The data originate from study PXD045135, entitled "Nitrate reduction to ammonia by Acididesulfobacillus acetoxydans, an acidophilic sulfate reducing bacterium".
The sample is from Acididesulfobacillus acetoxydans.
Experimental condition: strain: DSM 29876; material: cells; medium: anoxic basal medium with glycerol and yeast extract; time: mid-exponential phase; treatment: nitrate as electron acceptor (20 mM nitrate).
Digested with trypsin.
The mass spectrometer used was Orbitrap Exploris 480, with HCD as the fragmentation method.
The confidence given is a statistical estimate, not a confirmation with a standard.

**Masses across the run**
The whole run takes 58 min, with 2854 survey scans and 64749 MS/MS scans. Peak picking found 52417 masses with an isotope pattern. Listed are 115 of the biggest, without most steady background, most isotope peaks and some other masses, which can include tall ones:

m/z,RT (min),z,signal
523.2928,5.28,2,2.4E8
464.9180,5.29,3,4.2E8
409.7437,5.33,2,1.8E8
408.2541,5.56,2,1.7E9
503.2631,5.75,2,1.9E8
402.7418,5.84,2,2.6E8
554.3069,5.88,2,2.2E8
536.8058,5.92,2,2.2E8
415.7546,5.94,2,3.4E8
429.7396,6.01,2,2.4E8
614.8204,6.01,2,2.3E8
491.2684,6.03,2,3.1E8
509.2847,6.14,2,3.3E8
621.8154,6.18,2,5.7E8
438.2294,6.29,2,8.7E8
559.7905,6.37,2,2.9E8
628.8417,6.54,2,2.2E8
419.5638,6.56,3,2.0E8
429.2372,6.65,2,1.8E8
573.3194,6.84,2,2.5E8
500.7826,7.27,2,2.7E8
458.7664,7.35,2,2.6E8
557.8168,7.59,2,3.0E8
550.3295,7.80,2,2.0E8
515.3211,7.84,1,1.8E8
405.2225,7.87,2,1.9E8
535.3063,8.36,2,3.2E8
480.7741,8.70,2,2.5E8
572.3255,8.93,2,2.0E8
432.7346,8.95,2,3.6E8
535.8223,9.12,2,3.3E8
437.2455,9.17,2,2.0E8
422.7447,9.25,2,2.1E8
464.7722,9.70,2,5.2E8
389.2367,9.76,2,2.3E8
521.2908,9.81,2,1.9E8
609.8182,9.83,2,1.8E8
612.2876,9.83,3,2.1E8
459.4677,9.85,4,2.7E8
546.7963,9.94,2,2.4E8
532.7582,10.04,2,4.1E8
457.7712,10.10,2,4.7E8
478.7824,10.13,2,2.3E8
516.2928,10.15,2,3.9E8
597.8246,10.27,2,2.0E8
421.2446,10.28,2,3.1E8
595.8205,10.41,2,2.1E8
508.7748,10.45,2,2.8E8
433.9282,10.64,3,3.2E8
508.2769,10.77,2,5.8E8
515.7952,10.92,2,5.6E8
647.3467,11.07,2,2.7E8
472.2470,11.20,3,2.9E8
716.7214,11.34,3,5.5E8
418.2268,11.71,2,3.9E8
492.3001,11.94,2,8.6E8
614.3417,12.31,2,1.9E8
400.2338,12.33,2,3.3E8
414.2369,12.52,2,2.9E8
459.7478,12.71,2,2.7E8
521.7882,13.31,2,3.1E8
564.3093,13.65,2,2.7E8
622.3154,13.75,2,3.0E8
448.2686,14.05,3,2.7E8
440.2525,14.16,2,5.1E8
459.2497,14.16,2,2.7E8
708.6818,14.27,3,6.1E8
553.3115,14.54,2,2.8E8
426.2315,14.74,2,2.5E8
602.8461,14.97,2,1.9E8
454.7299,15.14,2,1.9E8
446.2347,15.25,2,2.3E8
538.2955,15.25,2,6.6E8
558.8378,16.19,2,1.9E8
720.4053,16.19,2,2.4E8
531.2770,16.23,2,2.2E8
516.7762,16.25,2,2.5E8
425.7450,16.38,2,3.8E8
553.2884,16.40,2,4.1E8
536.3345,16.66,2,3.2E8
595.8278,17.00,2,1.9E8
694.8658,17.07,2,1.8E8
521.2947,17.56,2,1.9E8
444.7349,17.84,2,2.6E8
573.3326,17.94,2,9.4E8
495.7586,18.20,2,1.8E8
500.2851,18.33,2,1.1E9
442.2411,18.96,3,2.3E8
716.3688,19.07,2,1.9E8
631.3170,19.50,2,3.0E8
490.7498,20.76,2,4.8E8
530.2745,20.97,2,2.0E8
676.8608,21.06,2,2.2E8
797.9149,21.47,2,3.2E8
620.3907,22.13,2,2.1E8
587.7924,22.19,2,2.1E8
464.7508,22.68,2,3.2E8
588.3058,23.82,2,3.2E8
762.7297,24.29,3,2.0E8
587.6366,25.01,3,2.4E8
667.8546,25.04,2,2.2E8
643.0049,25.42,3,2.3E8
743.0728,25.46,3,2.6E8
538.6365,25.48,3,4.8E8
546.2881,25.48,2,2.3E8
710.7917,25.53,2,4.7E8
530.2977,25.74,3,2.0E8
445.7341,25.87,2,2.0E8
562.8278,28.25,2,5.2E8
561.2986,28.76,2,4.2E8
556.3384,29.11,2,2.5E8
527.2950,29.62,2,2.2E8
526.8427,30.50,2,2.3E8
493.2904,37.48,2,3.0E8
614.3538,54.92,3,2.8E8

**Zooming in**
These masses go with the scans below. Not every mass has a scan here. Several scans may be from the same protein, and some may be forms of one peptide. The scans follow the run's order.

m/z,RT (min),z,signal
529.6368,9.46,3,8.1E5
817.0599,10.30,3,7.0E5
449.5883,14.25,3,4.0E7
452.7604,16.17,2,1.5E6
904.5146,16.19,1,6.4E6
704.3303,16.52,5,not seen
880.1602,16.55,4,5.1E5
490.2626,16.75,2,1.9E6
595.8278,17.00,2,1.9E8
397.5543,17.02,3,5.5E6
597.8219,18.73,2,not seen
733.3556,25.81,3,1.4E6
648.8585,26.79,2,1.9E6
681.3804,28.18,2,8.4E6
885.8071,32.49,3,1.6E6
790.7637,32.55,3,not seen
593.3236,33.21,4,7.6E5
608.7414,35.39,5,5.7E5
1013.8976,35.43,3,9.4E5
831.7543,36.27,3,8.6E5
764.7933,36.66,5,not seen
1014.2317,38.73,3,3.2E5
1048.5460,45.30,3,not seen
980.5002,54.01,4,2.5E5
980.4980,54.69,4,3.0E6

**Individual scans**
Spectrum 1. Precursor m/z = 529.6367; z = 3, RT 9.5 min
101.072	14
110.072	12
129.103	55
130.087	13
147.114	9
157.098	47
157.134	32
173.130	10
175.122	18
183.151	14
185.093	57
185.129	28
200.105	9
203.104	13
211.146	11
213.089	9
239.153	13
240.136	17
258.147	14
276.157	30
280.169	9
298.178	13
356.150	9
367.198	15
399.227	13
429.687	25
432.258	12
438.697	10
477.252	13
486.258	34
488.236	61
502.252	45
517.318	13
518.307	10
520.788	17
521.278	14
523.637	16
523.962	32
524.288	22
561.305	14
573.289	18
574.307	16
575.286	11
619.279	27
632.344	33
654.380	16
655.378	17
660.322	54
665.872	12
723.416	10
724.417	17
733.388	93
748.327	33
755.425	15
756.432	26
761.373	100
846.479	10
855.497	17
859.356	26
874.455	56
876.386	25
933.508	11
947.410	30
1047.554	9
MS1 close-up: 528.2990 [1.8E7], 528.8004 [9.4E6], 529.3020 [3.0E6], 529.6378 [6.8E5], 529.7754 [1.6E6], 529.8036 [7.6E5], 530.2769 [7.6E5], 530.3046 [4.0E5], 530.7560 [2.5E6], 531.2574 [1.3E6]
Peak identities:
- 733.388: y6
- 632.344: y5
- 523.962: precursor-NH3^3+
- 524.288: y9^2+
- 175.122: y1
- 240.136: b2-NH3
- 724.417: b7-NH3
- 523.637: precursor-H2O^3+
- 367.198: y6^2+
- 101.072: a1
- 561.305: y4
- 239.153: b2-H2O
- 665.872: y12^2+
- 432.258: y3
- 933.508: y8
- 723.416: b7-H2O
- 846.479: y7
- 1047.554: y9
Proposed sequence: QKALVNSITAEKER
ID confidence: secure, 99%
Source protein: Pterin binding enzyme (DEACI_0769, A0A8S0Y358)

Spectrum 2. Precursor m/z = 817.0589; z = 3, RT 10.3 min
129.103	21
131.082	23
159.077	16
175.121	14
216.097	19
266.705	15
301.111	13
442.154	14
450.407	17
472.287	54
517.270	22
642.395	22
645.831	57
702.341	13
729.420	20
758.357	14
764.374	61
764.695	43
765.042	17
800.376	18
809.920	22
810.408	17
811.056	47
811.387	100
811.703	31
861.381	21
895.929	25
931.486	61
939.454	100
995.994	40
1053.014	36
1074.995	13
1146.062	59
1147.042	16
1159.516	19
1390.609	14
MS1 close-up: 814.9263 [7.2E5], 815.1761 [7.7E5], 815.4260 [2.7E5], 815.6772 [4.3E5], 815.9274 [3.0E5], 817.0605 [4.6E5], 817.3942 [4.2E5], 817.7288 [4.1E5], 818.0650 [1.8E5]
Peak identities:
- 939.454: y19^2+
- 811.387: precursor-NH3^3+
- 931.486: y9
- 1146.062: y23^2+
- 645.831: y13^2+
- 472.287: y4
- 811.056: precursor-H2O^3+
- 995.994: y20^2+
- 1053.014: y21^2+
- 895.929: y18^2+
- 131.082: a2
- 809.920: y16^2+
- 642.395: y6
- 729.420: y7
- 1159.516: b12
- 216.097: b3
- 159.077: b2
- 1390.609: b15
- 175.121: y1
- 442.154: b5-NH3
Proposed sequence: SAGENLSGDRGDSSGKDSSGIPVTR
ID confidence: secure, 99%
Source protein: Rieske (2Fe-2S) iron-sulfur domain protein (DEACI_1554, A0A8S0WYP9)

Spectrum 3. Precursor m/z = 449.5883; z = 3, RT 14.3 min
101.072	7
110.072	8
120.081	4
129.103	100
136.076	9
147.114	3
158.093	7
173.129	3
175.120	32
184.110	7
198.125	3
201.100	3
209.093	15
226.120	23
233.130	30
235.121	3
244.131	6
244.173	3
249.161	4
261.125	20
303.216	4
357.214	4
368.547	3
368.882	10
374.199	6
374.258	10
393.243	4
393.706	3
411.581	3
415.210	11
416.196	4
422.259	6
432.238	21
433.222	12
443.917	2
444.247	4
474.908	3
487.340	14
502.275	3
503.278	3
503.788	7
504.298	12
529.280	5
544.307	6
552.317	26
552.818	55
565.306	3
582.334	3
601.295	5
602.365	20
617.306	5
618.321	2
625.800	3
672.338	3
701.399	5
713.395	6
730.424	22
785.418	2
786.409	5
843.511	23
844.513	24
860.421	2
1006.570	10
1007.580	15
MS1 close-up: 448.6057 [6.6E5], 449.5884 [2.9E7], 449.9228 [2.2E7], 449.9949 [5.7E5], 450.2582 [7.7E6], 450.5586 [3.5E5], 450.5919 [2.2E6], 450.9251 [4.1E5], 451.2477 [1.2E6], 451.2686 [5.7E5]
Peak identities:
- 175.120: y1
- 552.317: y9^2+
- 844.513: y7 isotope
- 226.120: b2-H2O
- 843.511: y7
- 730.424: y6
- 602.365: y5
- 487.340: y4
- 374.258: y3
- 1006.570: y8
- 136.076: Imm-Y
- 158.093: y1-NH3
- 101.072: Imm-Q
- 503.788: y8^2+
- 244.131: b2
- 713.395: y6-NH3
- 422.259: y7^2+
- 303.216: y2
- 444.247: precursor-NH3^3+ isotope
- 368.547: y9^3+
- 244.173: y4^2+
- 860.421: b7
- 443.917: precursor-NH3^3+
Proposed sequence: DKPYLQDLAKR
ID confidence: secure, 99%
Source protein: Pterin binding enzyme (DEACI_0769, A0A8S0Y358)

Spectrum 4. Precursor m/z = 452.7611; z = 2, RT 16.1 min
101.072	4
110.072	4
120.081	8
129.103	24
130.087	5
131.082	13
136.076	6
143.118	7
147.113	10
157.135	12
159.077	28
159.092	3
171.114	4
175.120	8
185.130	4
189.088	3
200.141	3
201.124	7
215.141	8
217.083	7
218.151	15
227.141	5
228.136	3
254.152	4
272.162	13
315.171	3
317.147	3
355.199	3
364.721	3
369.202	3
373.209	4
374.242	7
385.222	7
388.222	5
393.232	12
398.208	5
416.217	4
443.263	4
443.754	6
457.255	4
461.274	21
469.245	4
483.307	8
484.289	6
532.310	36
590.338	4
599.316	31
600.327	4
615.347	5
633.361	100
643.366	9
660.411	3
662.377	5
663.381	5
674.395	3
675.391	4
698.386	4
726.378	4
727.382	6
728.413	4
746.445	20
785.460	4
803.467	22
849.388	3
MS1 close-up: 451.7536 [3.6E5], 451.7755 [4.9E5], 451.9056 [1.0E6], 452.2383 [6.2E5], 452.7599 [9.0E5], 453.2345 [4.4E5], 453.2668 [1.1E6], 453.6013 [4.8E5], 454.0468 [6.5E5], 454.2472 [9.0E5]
Peak identities:
- 633.361: y7
- 532.310: y6
- 159.077: b2
- 129.103: y1-H2O
- 803.467: y9
- 461.274: y5
- 746.445: y8
- 218.151: y2
- 272.162: b3
- 131.082: a2
- 393.232: y9-H2O^2+
- 147.113: y1
- 215.141: int. LT
- 374.242: y4
- 201.124: y2-NH3
- 143.118: int. GL-CO
- 443.754: precursor-H2O^2+
- 130.087: y1-NH3
- 615.347: y7-H2O
- 373.209: b4
- 443.263: y5-H2O
- 254.152: b3-H2O
- 171.114: int. GL
- 785.460: y9-H2O
- 364.721: y8-H2O^2+
- 228.136: int. GVA
- 200.141: y2-H2O
- 317.147: int. TASG
- 355.199: b4-H2O
Proposed sequence: TGLTASGVAK
ID confidence: secure, 99%
Source protein: Pterin binding enzyme (DEACI_0769, A0A8S0Y358)

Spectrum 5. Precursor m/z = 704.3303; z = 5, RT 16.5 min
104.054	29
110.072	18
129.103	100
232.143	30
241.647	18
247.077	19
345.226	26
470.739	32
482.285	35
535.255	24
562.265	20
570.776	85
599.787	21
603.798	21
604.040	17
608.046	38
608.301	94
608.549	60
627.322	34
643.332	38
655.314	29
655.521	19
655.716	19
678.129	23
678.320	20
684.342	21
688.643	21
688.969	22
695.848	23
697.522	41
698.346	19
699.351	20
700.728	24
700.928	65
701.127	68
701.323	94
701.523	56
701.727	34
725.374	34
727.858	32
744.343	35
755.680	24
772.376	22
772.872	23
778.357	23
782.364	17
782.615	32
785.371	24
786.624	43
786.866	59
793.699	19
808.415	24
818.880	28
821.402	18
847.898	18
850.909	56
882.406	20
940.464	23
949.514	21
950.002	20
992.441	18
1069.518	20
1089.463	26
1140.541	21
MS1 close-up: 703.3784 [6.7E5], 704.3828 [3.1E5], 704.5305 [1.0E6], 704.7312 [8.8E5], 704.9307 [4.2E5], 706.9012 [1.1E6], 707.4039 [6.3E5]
Peak identities:
- 701.323: precursor-NH3^5+ 2nd isotope
- 570.776: y10^2+
- 701.127: precursor-NH3^5+ isotope
- 700.928: precursor-NH3^5+
- 701.523: precursor-NH3^5+ 3rd isotope
- 482.285: y4
- 725.374: y6
- 627.322: y11^2+
- 727.858: y13^2+
- 470.739: y8^2+
- 232.143: y2
- 104.054: Imm-M
- 345.226: y3
- 1089.463: b10
- 808.415: y7-H2O
- 785.371: y14^2+
- 755.680: b20^3+
- 700.728: precursor-H2O^5+
- 535.255: y9^2+
- 940.464: y8
- 688.643: b18^3+
- 1140.541: y10
- 684.342: y12^2+
- 678.320: b12-H2O^2+
- 882.406: b15^2+
- 562.265: y10-NH3^2+
- 1069.518: y9
- 247.077: b2
- 241.647: y4^2+
- 110.072: Imm-H
Proposed sequence: MDKGLDENADQRFDKNADSNLAENTNEHLGR
ID confidence: probable, 90%
Source protein: Rieske (2Fe-2S) iron-sulfur domain protein (DEACI_1554, A0A8S0WYP9)

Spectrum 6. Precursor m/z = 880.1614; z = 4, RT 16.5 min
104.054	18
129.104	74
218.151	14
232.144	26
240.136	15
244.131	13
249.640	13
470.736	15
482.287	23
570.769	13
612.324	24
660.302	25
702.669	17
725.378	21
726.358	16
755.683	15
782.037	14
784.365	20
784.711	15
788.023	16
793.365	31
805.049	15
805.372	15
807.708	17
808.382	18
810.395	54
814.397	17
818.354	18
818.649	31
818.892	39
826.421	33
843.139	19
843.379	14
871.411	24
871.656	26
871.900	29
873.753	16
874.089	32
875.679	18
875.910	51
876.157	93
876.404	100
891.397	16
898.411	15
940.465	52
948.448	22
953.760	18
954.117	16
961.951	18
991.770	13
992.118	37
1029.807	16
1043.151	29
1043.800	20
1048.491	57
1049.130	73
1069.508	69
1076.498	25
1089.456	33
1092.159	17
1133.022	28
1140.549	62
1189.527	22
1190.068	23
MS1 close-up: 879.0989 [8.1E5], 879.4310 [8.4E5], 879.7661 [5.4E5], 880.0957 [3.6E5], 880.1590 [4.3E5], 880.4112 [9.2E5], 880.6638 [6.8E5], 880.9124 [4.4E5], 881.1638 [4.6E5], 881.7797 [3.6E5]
Same neutral mass as scan 5, in a different charge state and at about the same time. The peaks in common include scan 5's y2, y4, y6, y8, y8^2+, y9, y10 and y10^2+.
Peak identities:
- 876.404: precursor-NH3^4+ 2nd isotope
- 876.157: precursor-NH3^4+ isotope
- 1069.508: y9
- 1140.549: y10
- 1048.491: y28^3+
- 810.395: y21^3+
- 940.465: y8
- 875.910: precursor-NH3^4+
- 826.421: y7
- 1089.456: b10
- 793.365: b21^3+
- 232.144: y2
- 660.302: b6
- 482.287: y4
- 1189.527: b21^2+
- 725.378: y6
- 104.054: Imm-M
- 818.354: b14^2+
- 755.683: b20^3+
- 470.736: y8^2+
- 570.769: y10^2+
- 991.770: y26^3+
Proposed sequence: MDKGLDENADQRFDKNADSNLAENTNEHLGR
ID confidence: probable, 90%
Source protein: Rieske (2Fe-2S) iron-sulfur domain protein (DEACI_1554, A0A8S0WYP9)

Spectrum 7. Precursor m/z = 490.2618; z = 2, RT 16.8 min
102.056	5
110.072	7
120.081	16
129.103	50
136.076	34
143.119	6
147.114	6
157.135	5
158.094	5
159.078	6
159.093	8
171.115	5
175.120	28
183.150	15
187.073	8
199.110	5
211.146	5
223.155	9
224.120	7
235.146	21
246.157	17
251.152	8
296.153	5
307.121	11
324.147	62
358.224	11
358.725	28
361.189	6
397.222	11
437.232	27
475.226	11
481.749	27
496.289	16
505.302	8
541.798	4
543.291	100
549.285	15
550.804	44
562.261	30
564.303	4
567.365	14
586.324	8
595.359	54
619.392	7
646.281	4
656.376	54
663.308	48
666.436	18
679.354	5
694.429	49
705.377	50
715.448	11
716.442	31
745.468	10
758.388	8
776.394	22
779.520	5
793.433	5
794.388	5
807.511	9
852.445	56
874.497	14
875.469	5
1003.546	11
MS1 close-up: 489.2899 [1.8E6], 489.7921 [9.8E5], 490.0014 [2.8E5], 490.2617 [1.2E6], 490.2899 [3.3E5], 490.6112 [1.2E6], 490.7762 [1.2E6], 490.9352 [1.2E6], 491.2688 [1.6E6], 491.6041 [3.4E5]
Peak identities:
- 543.291: y5
- 324.147: b2
- 656.376: y6
- 175.120: y1
- 437.232: b3
- 481.749: precursor-NH3^2+
- 246.157: y2
- 397.222: y7^2+
- 159.093: Imm-W
- 110.072: Imm-H
- 158.094: y1-NH3
- 793.433: y7
- 296.153: a2
- 102.056: Imm-E
Proposed sequence: WHIPAEAR
ID confidence: secure, 99%
Source protein: Glycosyl transferases group 1 protein (DEACI_0342, A0A8S0Y1N4)
Looks chimeric with: ERPLVVLTSNGER, 3+, precursor 490.61. Ions: y4 475.226, b4 496.289, y5 562.261, b5 595.359, y6 663.308, b6 694.429, y7 776.394, b7 807.511

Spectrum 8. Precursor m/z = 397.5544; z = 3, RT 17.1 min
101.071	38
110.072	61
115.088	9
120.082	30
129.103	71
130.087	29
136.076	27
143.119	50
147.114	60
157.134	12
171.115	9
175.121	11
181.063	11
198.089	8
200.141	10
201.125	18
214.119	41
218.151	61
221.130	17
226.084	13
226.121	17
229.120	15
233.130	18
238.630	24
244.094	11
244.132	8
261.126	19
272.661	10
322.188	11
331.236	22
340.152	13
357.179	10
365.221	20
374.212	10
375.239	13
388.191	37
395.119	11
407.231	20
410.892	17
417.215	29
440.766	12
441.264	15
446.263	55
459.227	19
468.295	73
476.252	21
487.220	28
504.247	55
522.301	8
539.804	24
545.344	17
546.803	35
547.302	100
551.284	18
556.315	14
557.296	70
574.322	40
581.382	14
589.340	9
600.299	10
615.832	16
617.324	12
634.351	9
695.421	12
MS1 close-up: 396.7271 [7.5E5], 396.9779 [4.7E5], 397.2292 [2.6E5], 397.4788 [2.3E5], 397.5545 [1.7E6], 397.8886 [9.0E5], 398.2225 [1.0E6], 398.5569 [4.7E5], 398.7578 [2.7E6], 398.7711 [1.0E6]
Compared with scan 3, the neutral mass is about 156.10 Da lighter. Recurring here: scan 3's b2. Shifted by that mass: that scan's y2 to 147.114 (y1 here), y3 to 218.151 (y2 here), y4 to 331.236 (y3 here), y5 to 446.263 (y4 here), y6 to 574.322 (y5 here).
Peak identities:
- 129.103: y1-H2O
- 557.296: y5-NH3
- 218.151: y2
- 147.114: y1
- 504.247: b4
- 446.263: y4
- 574.322: y5
- 101.071: Imm-Q
- 130.087: y1-NH3
- 487.220: b4-NH3
- 136.076: Imm-Y
- 331.236: y3
- 476.252: a4
- 201.125: y2-NH3
- 226.121: b2-H2O
- 556.315: y5-H2O
- 357.179: int. LQD
- 200.141: y2-H2O
- 374.212: int. PYL
- 244.132: b2
Proposed sequence: DKPYLQDLAK
ID confidence: secure, 99%
Source protein: Pterin binding enzyme (DEACI_0769, A0A8S0Y358)

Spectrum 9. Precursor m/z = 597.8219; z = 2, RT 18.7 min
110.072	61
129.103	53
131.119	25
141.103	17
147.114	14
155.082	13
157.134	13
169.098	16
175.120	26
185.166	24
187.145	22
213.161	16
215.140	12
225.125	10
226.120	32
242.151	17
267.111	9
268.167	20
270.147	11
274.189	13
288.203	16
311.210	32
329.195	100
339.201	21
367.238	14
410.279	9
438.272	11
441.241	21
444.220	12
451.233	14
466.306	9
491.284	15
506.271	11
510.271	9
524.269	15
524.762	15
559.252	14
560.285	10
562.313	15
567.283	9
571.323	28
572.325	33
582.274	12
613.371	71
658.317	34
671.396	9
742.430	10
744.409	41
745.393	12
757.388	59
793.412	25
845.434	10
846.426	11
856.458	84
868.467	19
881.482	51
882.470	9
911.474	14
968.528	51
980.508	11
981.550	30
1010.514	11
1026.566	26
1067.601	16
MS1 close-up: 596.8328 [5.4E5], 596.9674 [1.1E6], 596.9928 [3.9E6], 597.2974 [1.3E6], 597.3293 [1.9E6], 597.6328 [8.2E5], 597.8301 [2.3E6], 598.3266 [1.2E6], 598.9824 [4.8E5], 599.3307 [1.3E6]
Peak identities:
- 613.371: y5
- 110.072: Imm-H
- 744.409: y6
- 175.120: y1
- 441.241: y7^2+
- 288.203: y2
- 451.233: b4
- 157.134: a2
- 582.274: b5
- 1010.514: y8
Proposed sequence: ALEHMPVELR
ID confidence: secure, 99%
Source protein: Uncharacterized protein (DEACI_1503, A0A8S0X5E2)

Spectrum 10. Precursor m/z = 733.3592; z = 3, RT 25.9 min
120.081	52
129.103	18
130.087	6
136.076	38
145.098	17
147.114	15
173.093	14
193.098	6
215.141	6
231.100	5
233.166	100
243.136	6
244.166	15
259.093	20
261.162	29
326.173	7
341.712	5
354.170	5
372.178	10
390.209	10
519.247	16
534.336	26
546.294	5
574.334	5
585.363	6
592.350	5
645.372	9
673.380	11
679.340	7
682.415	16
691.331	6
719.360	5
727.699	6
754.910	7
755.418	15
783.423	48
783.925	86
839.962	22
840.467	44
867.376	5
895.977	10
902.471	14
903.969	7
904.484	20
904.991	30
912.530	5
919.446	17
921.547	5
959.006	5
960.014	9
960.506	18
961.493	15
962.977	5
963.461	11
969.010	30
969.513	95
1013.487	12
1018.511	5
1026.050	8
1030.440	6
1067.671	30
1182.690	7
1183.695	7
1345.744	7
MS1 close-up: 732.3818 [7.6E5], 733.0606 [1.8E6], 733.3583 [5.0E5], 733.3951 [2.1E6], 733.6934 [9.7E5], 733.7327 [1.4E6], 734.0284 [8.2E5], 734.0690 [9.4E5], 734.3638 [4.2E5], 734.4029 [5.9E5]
Peak identities:
- 136.076: Imm-Y
- 129.103: y1-H2O
- 919.446: y16^2+
- 145.098: a2
- 682.415: y6
- 147.114: y1
- 244.166: y2
- 173.093: b2
- 1013.487: y18^2+
- 585.363: y5
- 130.087: y1-NH3
- 341.712: y6^2+
Proposed sequence: TATSPYGRDESMGYPLDLPK
ID confidence: probable, 90%
Source protein: Ketoisovalerate oxidoreductase subunit VorA (DEACI_0622, A0A8S0XAK0)
Looks chimeric with: MGHPESEVYLSGPAVAAASAVR, 3+, precursor 733.70. Ions: y6 574.334, y7 645.372, y10 912.530, b9 1030.440

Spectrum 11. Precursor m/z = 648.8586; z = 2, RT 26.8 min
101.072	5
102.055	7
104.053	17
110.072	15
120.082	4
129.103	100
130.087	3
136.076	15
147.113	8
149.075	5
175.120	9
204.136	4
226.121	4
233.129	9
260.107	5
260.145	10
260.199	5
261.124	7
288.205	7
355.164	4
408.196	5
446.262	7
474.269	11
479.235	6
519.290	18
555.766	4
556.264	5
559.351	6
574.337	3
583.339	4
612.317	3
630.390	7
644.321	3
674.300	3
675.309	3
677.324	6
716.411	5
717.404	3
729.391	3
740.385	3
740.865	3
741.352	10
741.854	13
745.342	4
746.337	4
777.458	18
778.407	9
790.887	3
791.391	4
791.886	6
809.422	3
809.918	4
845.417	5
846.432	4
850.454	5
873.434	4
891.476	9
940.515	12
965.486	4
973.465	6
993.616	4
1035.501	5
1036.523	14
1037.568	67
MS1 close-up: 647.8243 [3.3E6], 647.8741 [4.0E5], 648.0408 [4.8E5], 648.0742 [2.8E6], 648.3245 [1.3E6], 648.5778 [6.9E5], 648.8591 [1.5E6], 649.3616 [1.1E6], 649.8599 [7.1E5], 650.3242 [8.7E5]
Peak identities:
- 129.103: y1-H2O
- 1037.568: y9
- 777.458: y7
- 519.290: y9^2+
- 104.053: Imm-M
- 136.076: Imm-Y
- 940.515: y8
- 260.145: b2
- 147.113: y1
- 630.390: y6
- 446.262: y4
- 102.055: Imm-E
- 559.351: y5
- 479.235: int. PYFA
- 260.199: y2
- 408.196: int. PYF
- 583.339: y10^2+
- 120.082: Imm-F
- 574.337: y10-H2O^2+
- 130.087: y1-NH3
Proposed sequence: MKPYFALGELK
ID confidence: secure, 99%
Source protein: Ketoisovalerate oxidoreductase subunit VorA (DEACI_0622, A0A8S0XAK0)

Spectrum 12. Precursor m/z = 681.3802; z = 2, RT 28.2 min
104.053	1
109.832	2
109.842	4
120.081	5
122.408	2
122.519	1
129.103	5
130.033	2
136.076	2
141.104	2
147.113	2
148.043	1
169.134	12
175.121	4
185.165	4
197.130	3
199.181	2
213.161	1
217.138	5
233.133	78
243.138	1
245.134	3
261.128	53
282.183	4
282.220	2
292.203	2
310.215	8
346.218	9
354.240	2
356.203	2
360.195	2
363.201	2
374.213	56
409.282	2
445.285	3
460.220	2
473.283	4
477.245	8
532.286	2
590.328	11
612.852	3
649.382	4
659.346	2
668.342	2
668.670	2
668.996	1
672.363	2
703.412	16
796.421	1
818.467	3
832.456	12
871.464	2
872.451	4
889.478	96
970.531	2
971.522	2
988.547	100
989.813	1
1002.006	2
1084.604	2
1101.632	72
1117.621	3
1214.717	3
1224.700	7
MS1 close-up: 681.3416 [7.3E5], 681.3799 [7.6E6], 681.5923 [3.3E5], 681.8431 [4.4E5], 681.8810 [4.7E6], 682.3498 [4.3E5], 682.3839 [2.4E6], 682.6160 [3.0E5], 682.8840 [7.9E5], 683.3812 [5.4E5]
Peak identities:
- 988.547: y9
- 889.478: y8
- 233.133: a2
- 1101.632: y10
- 374.213: b3
- 261.128: b2
- 703.412: y6
- 832.456: y7
- 590.328: y5
- 346.218: a3
- 477.245: y4
- 310.215: b3-CH4SO
- 175.121: y1
- 649.382: precursor-CH4SO^2+
- 473.283: b4
- 185.165: int. IV-CO
- 872.451: y8-NH3
- 445.285: a4
- 1214.717: y11
- 197.130: b2-CH4SO
- 409.282: b4-CH4SO
- 971.522: y9-NH3
- 1084.604: y10-NH3
- 363.201: y3
- 460.220: y4-NH3
- 871.464: y8-H2O
- 659.346: b6
- 356.203: b3-H2O
- 970.531: y9-H2O
- 243.138: int. EL
- 104.053: Imm-M
- 213.161: int. IV
Proposed sequence: M(+15.99)IIVGELINSTR
ID confidence: favoured, 75%
Not ruled out: M(+15.99)LIVGELINTSR (outside chance, 20%)
Different peptides fit this precursor.
Source protein: Pterin binding enzyme (DEACI_0769, A0A8S0Y358), if the peptide is right

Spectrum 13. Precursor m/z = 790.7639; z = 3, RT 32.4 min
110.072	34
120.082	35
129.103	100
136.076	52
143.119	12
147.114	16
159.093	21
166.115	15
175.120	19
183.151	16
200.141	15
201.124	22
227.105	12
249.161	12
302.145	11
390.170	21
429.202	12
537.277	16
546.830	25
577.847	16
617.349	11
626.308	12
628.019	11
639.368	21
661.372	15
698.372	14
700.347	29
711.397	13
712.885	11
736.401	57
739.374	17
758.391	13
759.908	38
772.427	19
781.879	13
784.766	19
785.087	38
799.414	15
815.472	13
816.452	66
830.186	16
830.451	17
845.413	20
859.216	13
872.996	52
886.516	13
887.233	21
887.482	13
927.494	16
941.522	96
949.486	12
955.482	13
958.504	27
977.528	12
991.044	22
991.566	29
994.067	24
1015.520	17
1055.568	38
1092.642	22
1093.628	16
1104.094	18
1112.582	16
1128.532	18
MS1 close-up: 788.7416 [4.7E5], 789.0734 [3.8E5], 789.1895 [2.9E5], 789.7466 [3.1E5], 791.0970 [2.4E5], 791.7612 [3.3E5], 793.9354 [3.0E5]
Peak identities:
- 941.522: y17^2+
- 816.452: y15^2+
- 736.401: y20^3+
- 136.076: Imm-Y
- 872.996: y16^2+
- 785.087: precursor-NH3^3+
- 759.908: y14^2+
- 1055.568: y19^2+
- 120.082: Imm-F
- 110.072: Imm-H
- 991.044: y18^2+
- 390.170: b3
- 784.766: precursor-H2O^3+
- 175.120: y1
- 1104.094: y20^2+
- 739.374: b6
- 166.115: y2^2+
Proposed sequence: YPEVHIISGLSNVSFGLPERR
ID confidence: probable, 90%
Source protein: Pterin binding enzyme (DEACI_0769, A0A8S0Y358)

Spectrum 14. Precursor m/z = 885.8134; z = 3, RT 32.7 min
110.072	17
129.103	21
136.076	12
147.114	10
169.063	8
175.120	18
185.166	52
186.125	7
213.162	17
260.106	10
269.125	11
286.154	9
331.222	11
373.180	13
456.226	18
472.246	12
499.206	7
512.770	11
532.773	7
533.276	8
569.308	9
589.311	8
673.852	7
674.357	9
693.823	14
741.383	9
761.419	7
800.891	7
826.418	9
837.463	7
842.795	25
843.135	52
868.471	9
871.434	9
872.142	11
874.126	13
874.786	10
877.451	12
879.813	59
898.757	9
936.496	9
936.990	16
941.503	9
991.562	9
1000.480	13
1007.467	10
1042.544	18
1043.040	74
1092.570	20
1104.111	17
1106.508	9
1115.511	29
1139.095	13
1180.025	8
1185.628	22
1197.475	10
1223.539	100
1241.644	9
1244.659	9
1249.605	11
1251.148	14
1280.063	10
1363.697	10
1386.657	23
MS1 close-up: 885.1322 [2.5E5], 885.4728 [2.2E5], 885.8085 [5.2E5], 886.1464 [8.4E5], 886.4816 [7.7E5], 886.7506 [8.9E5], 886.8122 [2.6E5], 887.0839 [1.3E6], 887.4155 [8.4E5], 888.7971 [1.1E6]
Peak identities:
- 879.813: precursor-H2O^3+
- 843.135: y22^3+ isotope
- 842.795: y22^3+
- 1185.628: y21^2+
- 175.120: y1
- 456.226: b7^2+
- 110.072: Imm-H
- 1104.111: y20^2+
- 136.076: Imm-Y
- 331.222: y2
- 269.125: b2-NH3
- 512.770: b8^2+
- 286.154: b2
- 1244.659: y11-NH3
- 569.308: b9^2+
- 741.383: b13^2+
Proposed sequence: ERYPEVHIISGLSNVSFGLPERR
ID confidence: probable, 90%
Source protein: Pterin binding enzyme (DEACI_0769, A0A8S0Y358)

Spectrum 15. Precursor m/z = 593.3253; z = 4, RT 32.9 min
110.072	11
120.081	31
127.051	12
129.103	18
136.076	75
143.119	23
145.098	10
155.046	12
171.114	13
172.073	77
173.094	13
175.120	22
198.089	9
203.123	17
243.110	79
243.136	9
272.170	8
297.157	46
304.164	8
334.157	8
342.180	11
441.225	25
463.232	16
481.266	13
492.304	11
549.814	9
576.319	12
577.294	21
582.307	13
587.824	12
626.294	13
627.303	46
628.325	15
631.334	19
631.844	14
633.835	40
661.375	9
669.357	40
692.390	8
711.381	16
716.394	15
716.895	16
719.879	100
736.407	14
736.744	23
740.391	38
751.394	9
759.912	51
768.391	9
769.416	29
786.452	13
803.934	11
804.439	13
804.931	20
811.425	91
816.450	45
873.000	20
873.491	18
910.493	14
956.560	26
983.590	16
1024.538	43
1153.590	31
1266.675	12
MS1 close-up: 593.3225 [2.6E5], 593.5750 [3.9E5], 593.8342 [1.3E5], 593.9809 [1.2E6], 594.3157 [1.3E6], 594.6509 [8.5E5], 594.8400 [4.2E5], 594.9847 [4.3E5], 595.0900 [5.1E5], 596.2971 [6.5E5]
Same neutral mass as scan 13, at another charge. Recurring here: that scan's y1, y14^2+, y15^2+, y16^2+ and y20^3+.
Peak identities:
- 136.076: Imm-Y
- 759.912: y14^2+
- 816.450: y15^2+
- 740.391: b14-NH3^2+
- 120.081: Imm-F
- 736.744: y20^3+ isotope
- 175.120: y1
- 873.000: y16^2+
- 631.334: y11^2+
- 716.895: y13^2+ isotope
- 463.232: int. PEVH
- 716.394: y13^2+
- 736.407: y20^3+
- 481.266: y8^2+
- 626.294: b5
- 576.319: int. PEVHI
- 587.824: y10^2+
- 110.072: Imm-H
- 751.394: y14-NH3^2+
Proposed sequence: YPEVHIISGLSNVSFGLPERR
ID confidence: probable, 90%
Source protein: Pterin binding enzyme (DEACI_0769, A0A8S0Y358)
Looks chimeric with: GNAVTALENVALWHER, 3+, precursor 593.98. Ions: b2 172.073, b3 243.110, y2 304.164, b4 342.180, y3 441.225, y4 627.303, y6 811.425, y7 910.493, y8 1024.538

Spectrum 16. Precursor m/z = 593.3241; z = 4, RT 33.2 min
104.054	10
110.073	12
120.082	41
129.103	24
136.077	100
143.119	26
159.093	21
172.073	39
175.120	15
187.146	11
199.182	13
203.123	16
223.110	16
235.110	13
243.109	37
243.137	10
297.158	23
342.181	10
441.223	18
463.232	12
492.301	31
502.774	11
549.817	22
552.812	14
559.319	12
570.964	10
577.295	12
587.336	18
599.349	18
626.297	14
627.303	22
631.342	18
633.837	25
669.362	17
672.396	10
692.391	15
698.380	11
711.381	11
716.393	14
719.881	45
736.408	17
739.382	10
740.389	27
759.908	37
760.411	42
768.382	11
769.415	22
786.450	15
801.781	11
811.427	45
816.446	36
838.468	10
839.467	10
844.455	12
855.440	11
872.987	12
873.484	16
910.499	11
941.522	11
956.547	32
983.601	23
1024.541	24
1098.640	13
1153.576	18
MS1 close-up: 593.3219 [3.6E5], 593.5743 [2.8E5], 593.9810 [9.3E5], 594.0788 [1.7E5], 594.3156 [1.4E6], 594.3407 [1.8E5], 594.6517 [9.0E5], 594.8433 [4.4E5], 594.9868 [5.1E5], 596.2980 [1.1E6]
Same neutral mass as scan 13, at another charge. Shared peaks include scan 13's b6, y1, y14^2+, y15^2+, y16^2+, y17^2+ and y20^3+.
Peak identities:
- 136.077: Imm-Y
- 760.411: y14^2+ isotope
- 120.082: Imm-F
- 759.908: y14^2+
- 816.446: y15^2+
- 740.389: b14-NH3^2+
- 631.342: y11^2+
- 736.408: y20^3+
- 873.484: y16^2+ isotope
- 175.120: y1
- 716.393: y13^2+
- 626.297: b5
- 872.987: y16^2+
- 110.073: Imm-H
- 463.232: int. PEVH
- 941.522: y17^2+
- 739.382: b6
Proposed sequence: YPEVHIISGLSNVSFGLPERR
ID confidence: probable, 90%
Source protein: Pterin binding enzyme (DEACI_0769, A0A8S0Y358)
Looks chimeric with: GNAVTALENVALWHER, 3+, precursor 593.98. Ions: b2 172.073, b3 243.109, b4 342.181, y3 441.223, y4 627.303, y6 811.427, y7 910.499, y8 1024.541, y9 1153.576

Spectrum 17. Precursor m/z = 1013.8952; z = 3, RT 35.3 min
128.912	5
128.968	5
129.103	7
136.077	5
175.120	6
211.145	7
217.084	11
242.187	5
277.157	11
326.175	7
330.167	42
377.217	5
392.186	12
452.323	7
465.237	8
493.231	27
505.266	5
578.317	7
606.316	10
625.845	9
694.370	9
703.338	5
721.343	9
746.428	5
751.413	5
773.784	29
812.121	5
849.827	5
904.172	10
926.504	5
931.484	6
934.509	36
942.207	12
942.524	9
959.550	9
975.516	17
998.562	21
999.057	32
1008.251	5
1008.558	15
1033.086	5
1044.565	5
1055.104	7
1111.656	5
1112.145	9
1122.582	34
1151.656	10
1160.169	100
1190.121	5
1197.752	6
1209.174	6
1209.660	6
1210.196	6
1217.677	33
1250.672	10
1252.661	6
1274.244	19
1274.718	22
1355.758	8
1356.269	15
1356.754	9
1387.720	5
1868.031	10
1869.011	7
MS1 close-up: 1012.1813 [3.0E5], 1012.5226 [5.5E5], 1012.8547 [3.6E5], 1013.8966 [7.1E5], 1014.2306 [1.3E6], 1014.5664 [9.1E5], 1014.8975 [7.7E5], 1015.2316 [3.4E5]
Peak identities:
- 1160.169: y21^2+
- 330.167: b3
- 934.509: y17^2+
- 1122.582: y10
- 1217.677: y22^2+
- 999.057: y18^2+ isotope
- 493.231: b4
- 998.562: y18^2+
- 1274.244: y23^2+
- 975.516: y9
- 1356.269: y24^2+ isotope
- 392.186: int. DIY
- 217.084: b2
- 277.157: int. IY
- 904.172: y24^3+
- 1250.672: y11
- 1868.031: y17
- 606.316: b5
- 1151.656: y21-NH3^2+
- 721.343: b6
- 959.550: b17^2+
- 625.845: y11^2+
- 694.370: y12^2+
- 465.237: a4
- 1355.758: y24^2+
- 1055.104: y19^2+
- 326.175: int. LDP
- 211.145: int. PL
- 452.323: int. PLIK
- 578.317: b10-NH3^2+
- 1209.174: y22-NH3^2+
- 175.120: y1
- 931.484: b8
- 703.338: b6-H2O
- 136.077: Imm-Y
- 1111.656: y20^2+
- 1033.086: b18^2+
- 1044.565: b9
- 377.217: y3
- 505.266: int. DIYL
- 242.187: int. IK
- 1387.720: y12
Proposed sequence: TDIYLDPLIKPLGVNHKFGAEVLETTR
ID confidence: secure, 99%
Source protein: Pterin binding enzyme (DEACI_0769, A0A8S0Y358)

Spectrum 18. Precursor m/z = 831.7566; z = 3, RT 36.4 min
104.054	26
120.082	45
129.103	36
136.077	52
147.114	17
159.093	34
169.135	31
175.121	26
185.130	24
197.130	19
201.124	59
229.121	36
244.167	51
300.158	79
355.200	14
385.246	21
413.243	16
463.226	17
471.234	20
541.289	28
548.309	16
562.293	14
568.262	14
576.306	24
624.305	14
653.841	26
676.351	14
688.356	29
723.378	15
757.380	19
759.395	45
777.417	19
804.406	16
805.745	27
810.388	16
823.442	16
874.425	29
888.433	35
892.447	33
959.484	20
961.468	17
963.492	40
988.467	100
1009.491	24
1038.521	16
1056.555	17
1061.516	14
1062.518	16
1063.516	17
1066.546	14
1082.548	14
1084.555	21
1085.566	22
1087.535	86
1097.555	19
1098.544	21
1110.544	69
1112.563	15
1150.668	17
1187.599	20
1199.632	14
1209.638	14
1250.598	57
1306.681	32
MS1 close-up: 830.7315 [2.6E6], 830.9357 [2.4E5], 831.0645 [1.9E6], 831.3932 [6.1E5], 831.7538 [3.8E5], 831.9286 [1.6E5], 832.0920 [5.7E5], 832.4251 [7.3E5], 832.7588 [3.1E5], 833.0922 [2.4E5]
Peak identities:
- 300.158: b3
- 1110.544: y10
- 201.124: a2
- 136.077: Imm-Y
- 244.167: y2
- 759.395: y7-H2O
- 120.082: Imm-F
- 963.492: y9
- 229.121: b2
- 129.103: y1-H2O
- 892.447: y8
- 1306.681: y12
- 169.135: int. PV-CO
- 874.425: y8-H2O
- 104.054: Imm-M
- 653.841: y12^2+
- 1187.599: b11
- 1097.555: y20^2+
- 777.417: y7
- 197.130: int. PV
- 757.380: b14-NH3^2+
- 147.114: y1
- 1056.555: b10
- 1038.521: b10-H2O
- 355.200: y3-H2O
- 1209.638: y11
Proposed sequence: EVAPDYKGPVMPVFADGSFLEPK
ID confidence: secure, 99%
Source protein: Uroporphyrinogen decarboxylase (DEACI_1611, A0A8S0W2S8)

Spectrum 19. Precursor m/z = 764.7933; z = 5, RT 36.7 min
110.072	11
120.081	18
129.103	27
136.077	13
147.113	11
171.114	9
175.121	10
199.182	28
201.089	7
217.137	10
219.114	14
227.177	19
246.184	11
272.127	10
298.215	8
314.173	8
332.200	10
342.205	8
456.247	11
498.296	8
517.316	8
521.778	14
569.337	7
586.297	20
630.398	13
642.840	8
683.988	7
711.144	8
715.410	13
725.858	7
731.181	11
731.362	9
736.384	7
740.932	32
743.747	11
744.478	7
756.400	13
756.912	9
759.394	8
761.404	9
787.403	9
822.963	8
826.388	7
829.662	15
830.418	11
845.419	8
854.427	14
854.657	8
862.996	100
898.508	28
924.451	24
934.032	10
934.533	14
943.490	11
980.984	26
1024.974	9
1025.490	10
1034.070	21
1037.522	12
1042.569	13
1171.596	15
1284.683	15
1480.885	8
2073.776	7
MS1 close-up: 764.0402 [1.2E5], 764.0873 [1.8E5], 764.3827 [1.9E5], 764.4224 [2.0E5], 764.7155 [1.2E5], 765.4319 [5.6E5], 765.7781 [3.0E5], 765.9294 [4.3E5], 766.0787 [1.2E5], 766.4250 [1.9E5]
Peak identities: -
Proposed sequence: not identified

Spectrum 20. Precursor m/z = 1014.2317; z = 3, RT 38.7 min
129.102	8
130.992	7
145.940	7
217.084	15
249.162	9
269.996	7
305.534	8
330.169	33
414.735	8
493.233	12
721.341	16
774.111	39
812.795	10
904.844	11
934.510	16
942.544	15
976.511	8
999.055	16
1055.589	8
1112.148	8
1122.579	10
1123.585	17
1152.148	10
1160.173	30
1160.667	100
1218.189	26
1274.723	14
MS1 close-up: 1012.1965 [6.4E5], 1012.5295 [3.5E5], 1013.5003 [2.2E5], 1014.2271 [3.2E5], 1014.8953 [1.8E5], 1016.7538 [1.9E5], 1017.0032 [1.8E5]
Peak identities: -
Proposed sequence: unassigned

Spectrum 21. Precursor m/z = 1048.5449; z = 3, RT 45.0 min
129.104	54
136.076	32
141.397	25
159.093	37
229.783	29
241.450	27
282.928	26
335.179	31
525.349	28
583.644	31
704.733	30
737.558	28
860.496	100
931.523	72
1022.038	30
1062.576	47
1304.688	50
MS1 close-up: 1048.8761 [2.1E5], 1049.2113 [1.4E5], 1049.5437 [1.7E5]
Peak identities:
- 860.496: y8
- 931.523: y9
- 129.104: y1-H2O
- 1304.688: y13
- 1062.576: y10
- 136.076: Imm-Y
- 335.179: y3
Proposed sequence: GEKLTSIFVNNAIYGMTGGQMAPTTLLGMK
ID confidence: uncertain, 60%
Not ruled out: another sequence or form (uncertain, 40%)
Source protein: Ketoisovalerate oxidoreductase subunit VorA (DEACI_0622, A0A8S0XAK0), if the peptide is right

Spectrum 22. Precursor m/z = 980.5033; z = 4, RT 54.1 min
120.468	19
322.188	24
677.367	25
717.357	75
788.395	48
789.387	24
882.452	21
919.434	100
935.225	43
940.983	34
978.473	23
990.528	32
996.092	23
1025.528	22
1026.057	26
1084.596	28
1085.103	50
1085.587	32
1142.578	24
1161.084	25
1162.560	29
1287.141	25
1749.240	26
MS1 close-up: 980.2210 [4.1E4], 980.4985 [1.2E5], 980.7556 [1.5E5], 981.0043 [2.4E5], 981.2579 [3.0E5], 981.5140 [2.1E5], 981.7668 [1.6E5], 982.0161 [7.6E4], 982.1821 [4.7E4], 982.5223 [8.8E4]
Peak identities:
- 919.434: y9
- 717.357: y7
- 788.395: y8
- 1162.560: y12
- 1287.141: b24^2+
- 1142.578: b21^2+
- 1025.528: b19^2+
Proposed sequence: VAKEQGHEVNIFLLDDAVAYAMTGLAGSVMAPTGDTAR
ID confidence: uncertain, 60%
Not ruled out: another sequence or form (uncertain, 40%)
Source protein: DsrE protein (DEACI_2431, A0A8S0VXC0), if the peptide is right

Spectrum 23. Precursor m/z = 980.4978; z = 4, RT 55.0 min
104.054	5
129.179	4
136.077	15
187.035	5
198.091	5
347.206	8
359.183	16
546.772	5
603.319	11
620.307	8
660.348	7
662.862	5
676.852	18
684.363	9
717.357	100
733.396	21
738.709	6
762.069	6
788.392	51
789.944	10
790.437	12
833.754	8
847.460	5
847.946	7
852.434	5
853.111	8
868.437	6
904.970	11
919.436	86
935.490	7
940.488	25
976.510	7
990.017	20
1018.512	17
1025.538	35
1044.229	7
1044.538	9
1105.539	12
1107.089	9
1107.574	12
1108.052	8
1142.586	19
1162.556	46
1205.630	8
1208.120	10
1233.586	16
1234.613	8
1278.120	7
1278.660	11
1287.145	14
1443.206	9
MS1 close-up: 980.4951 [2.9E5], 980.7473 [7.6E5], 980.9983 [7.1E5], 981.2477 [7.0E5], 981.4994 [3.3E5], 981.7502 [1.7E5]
Peak identities:
- 717.357: y7
- 919.436: y9
- 788.392: y8
- 1162.556: y12
- 1025.538: b19^2+
- 940.488: b17^2+
- 733.396: b13^2+
- 990.017: b18^2+
- 1142.586: b21^2+
- 676.852: b12^2+
- 1018.512: y10
- 359.183: y7^2+
- 1233.586: y13
- 136.077: Imm-Y
- 1287.145: b24^2+
- 1105.539: y11
- 904.970: b16^2+
- 603.319: b11^2+
- 1208.120: b22^2+
- 789.944: b14^2+
- 1107.089: b20^2+
- 1044.538: b30^3+
- 347.206: y3
- 1205.630: b11
- 620.307: y6
- 1278.120: b24-H2O^2+
- 660.348: b18^3+
- 762.069: b21^3+
- 847.460: b15^2+
- 546.772: b10^2+
- 104.054: Imm-M
Proposed sequence: VAKEQGHEVNIFLLDDAVAYAMTGLAGSVMAPTGDTAR
ID confidence: secure, 99%
Source protein: DsrE protein (DEACI_2431, A0A8S0VXC0)

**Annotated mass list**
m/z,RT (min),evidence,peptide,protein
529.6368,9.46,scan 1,QKALVNSITAEKER,Pterin binding enzyme (A0A8S0Y358)
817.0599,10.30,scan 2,SAGENLSGDRGDSSGKDSSGIPVTR,Rieske (2Fe-2S) iron-sulfur domain protein (A0A8S0WYP9)
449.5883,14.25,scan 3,DKPYLQDLAKR,Pterin binding enzyme (A0A8S0Y358)
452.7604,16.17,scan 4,TGLTASGVAK,Pterin binding enzyme (A0A8S0Y358)
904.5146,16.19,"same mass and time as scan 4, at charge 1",TGLTASGVAK,Pterin binding enzyme (A0A8S0Y358)
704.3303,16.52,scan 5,MDKGLDENADQRFDKNADSNLAENTNEHLGR,Rieske (2Fe-2S) iron-sulfur domain protein (A0A8S0WYP9)
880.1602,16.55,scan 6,MDKGLDENADQRFDKNADSNLAENTNEHLGR,Rieske (2Fe-2S) iron-sulfur domain protein (A0A8S0WYP9)
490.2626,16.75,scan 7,WHIPAEAR,Glycosyl transferases group 1 protein (A0A8S0Y1N4)
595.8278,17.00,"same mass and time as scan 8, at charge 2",DKPYLQDLAK,Pterin binding enzyme (A0A8S0Y358)
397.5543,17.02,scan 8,DKPYLQDLAK,Pterin binding enzyme (A0A8S0Y358)
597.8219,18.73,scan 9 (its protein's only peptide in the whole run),ALEHMPVELR,Uncharacterized protein (A0A8S0X5E2) (rests on one peptide)
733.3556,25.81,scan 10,TATSPYGRDESMGYPLDLPK,Ketoisovalerate oxidoreductase subunit VorA (A0A8S0XAK0)
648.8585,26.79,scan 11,MKPYFALGELK,Ketoisovalerate oxidoreductase subunit VorA (A0A8S0XAK0)
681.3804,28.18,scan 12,M(+15.99)IIVGELINSTR (uncertain),"Pterin binding enzyme (A0A8S0Y358), if the peptide is right"
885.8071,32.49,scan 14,ERYPEVHIISGLSNVSFGLPERR,Pterin binding enzyme (A0A8S0Y358)
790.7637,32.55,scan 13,YPEVHIISGLSNVSFGLPERR,Pterin binding enzyme (A0A8S0Y358)
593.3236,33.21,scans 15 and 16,YPEVHIISGLSNVSFGLPERR,Pterin binding enzyme (A0A8S0Y358)
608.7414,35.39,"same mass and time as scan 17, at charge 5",TDIYLDPLIKPLGVNHKFGAEVLETTR,Pterin binding enzyme (A0A8S0Y358)
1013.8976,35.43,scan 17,TDIYLDPLIKPLGVNHKFGAEVLETTR,Pterin binding enzyme (A0A8S0Y358)
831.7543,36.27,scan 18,EVAPDYKGPVMPVFADGSFLEPK,Uroporphyrinogen decarboxylase (A0A8S0W2S8)
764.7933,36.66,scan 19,no label,-
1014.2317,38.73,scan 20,no label,-
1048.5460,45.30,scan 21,GEKLTSIFVNNAIYGMTGGQMAPTTLLGMK (uncertain),"Ketoisovalerate oxidoreductase subunit VorA (A0A8S0XAK0), if the peptide is right"
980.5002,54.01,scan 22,VAKEQGHEVNIFLLDDAVAYAMTGLAGSVMAPTGDTAR (uncertain),"DsrE protein (A0A8S0VXC0), if the peptide is right"
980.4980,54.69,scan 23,VAKEQGHEVNIFLLDDAVAYAMTGLAGSVMAPTGDTAR,DsrE protein (A0A8S0VXC0)

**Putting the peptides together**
- Scans 1, 3, 4, 8, 13, 14, 15, 16 and 17: 7 peptides of Pterin binding enzyme (DEACI_0769, A0A8S0Y358). These scans cover residues 23-33, 90-103, 144-180 and 184-206 of its 264 residues. Scan 12 may belong here too.
- Scans 2, 5 and 6: 2 peptides of Rieske (2Fe-2S) iron-sulfur domain protein (DEACI_1554, A0A8S0WYP9). These scans cover residues 1-31 and 48-72 of its 213 residues.
- Scans 10 and 11: 2 peptides of Ketoisovalerate oxidoreductase subunit VorA (DEACI_0622, A0A8S0XAK0). These scans cover residues 142-161 and 231-241 of its 251 residues. Scan 21 may belong here too.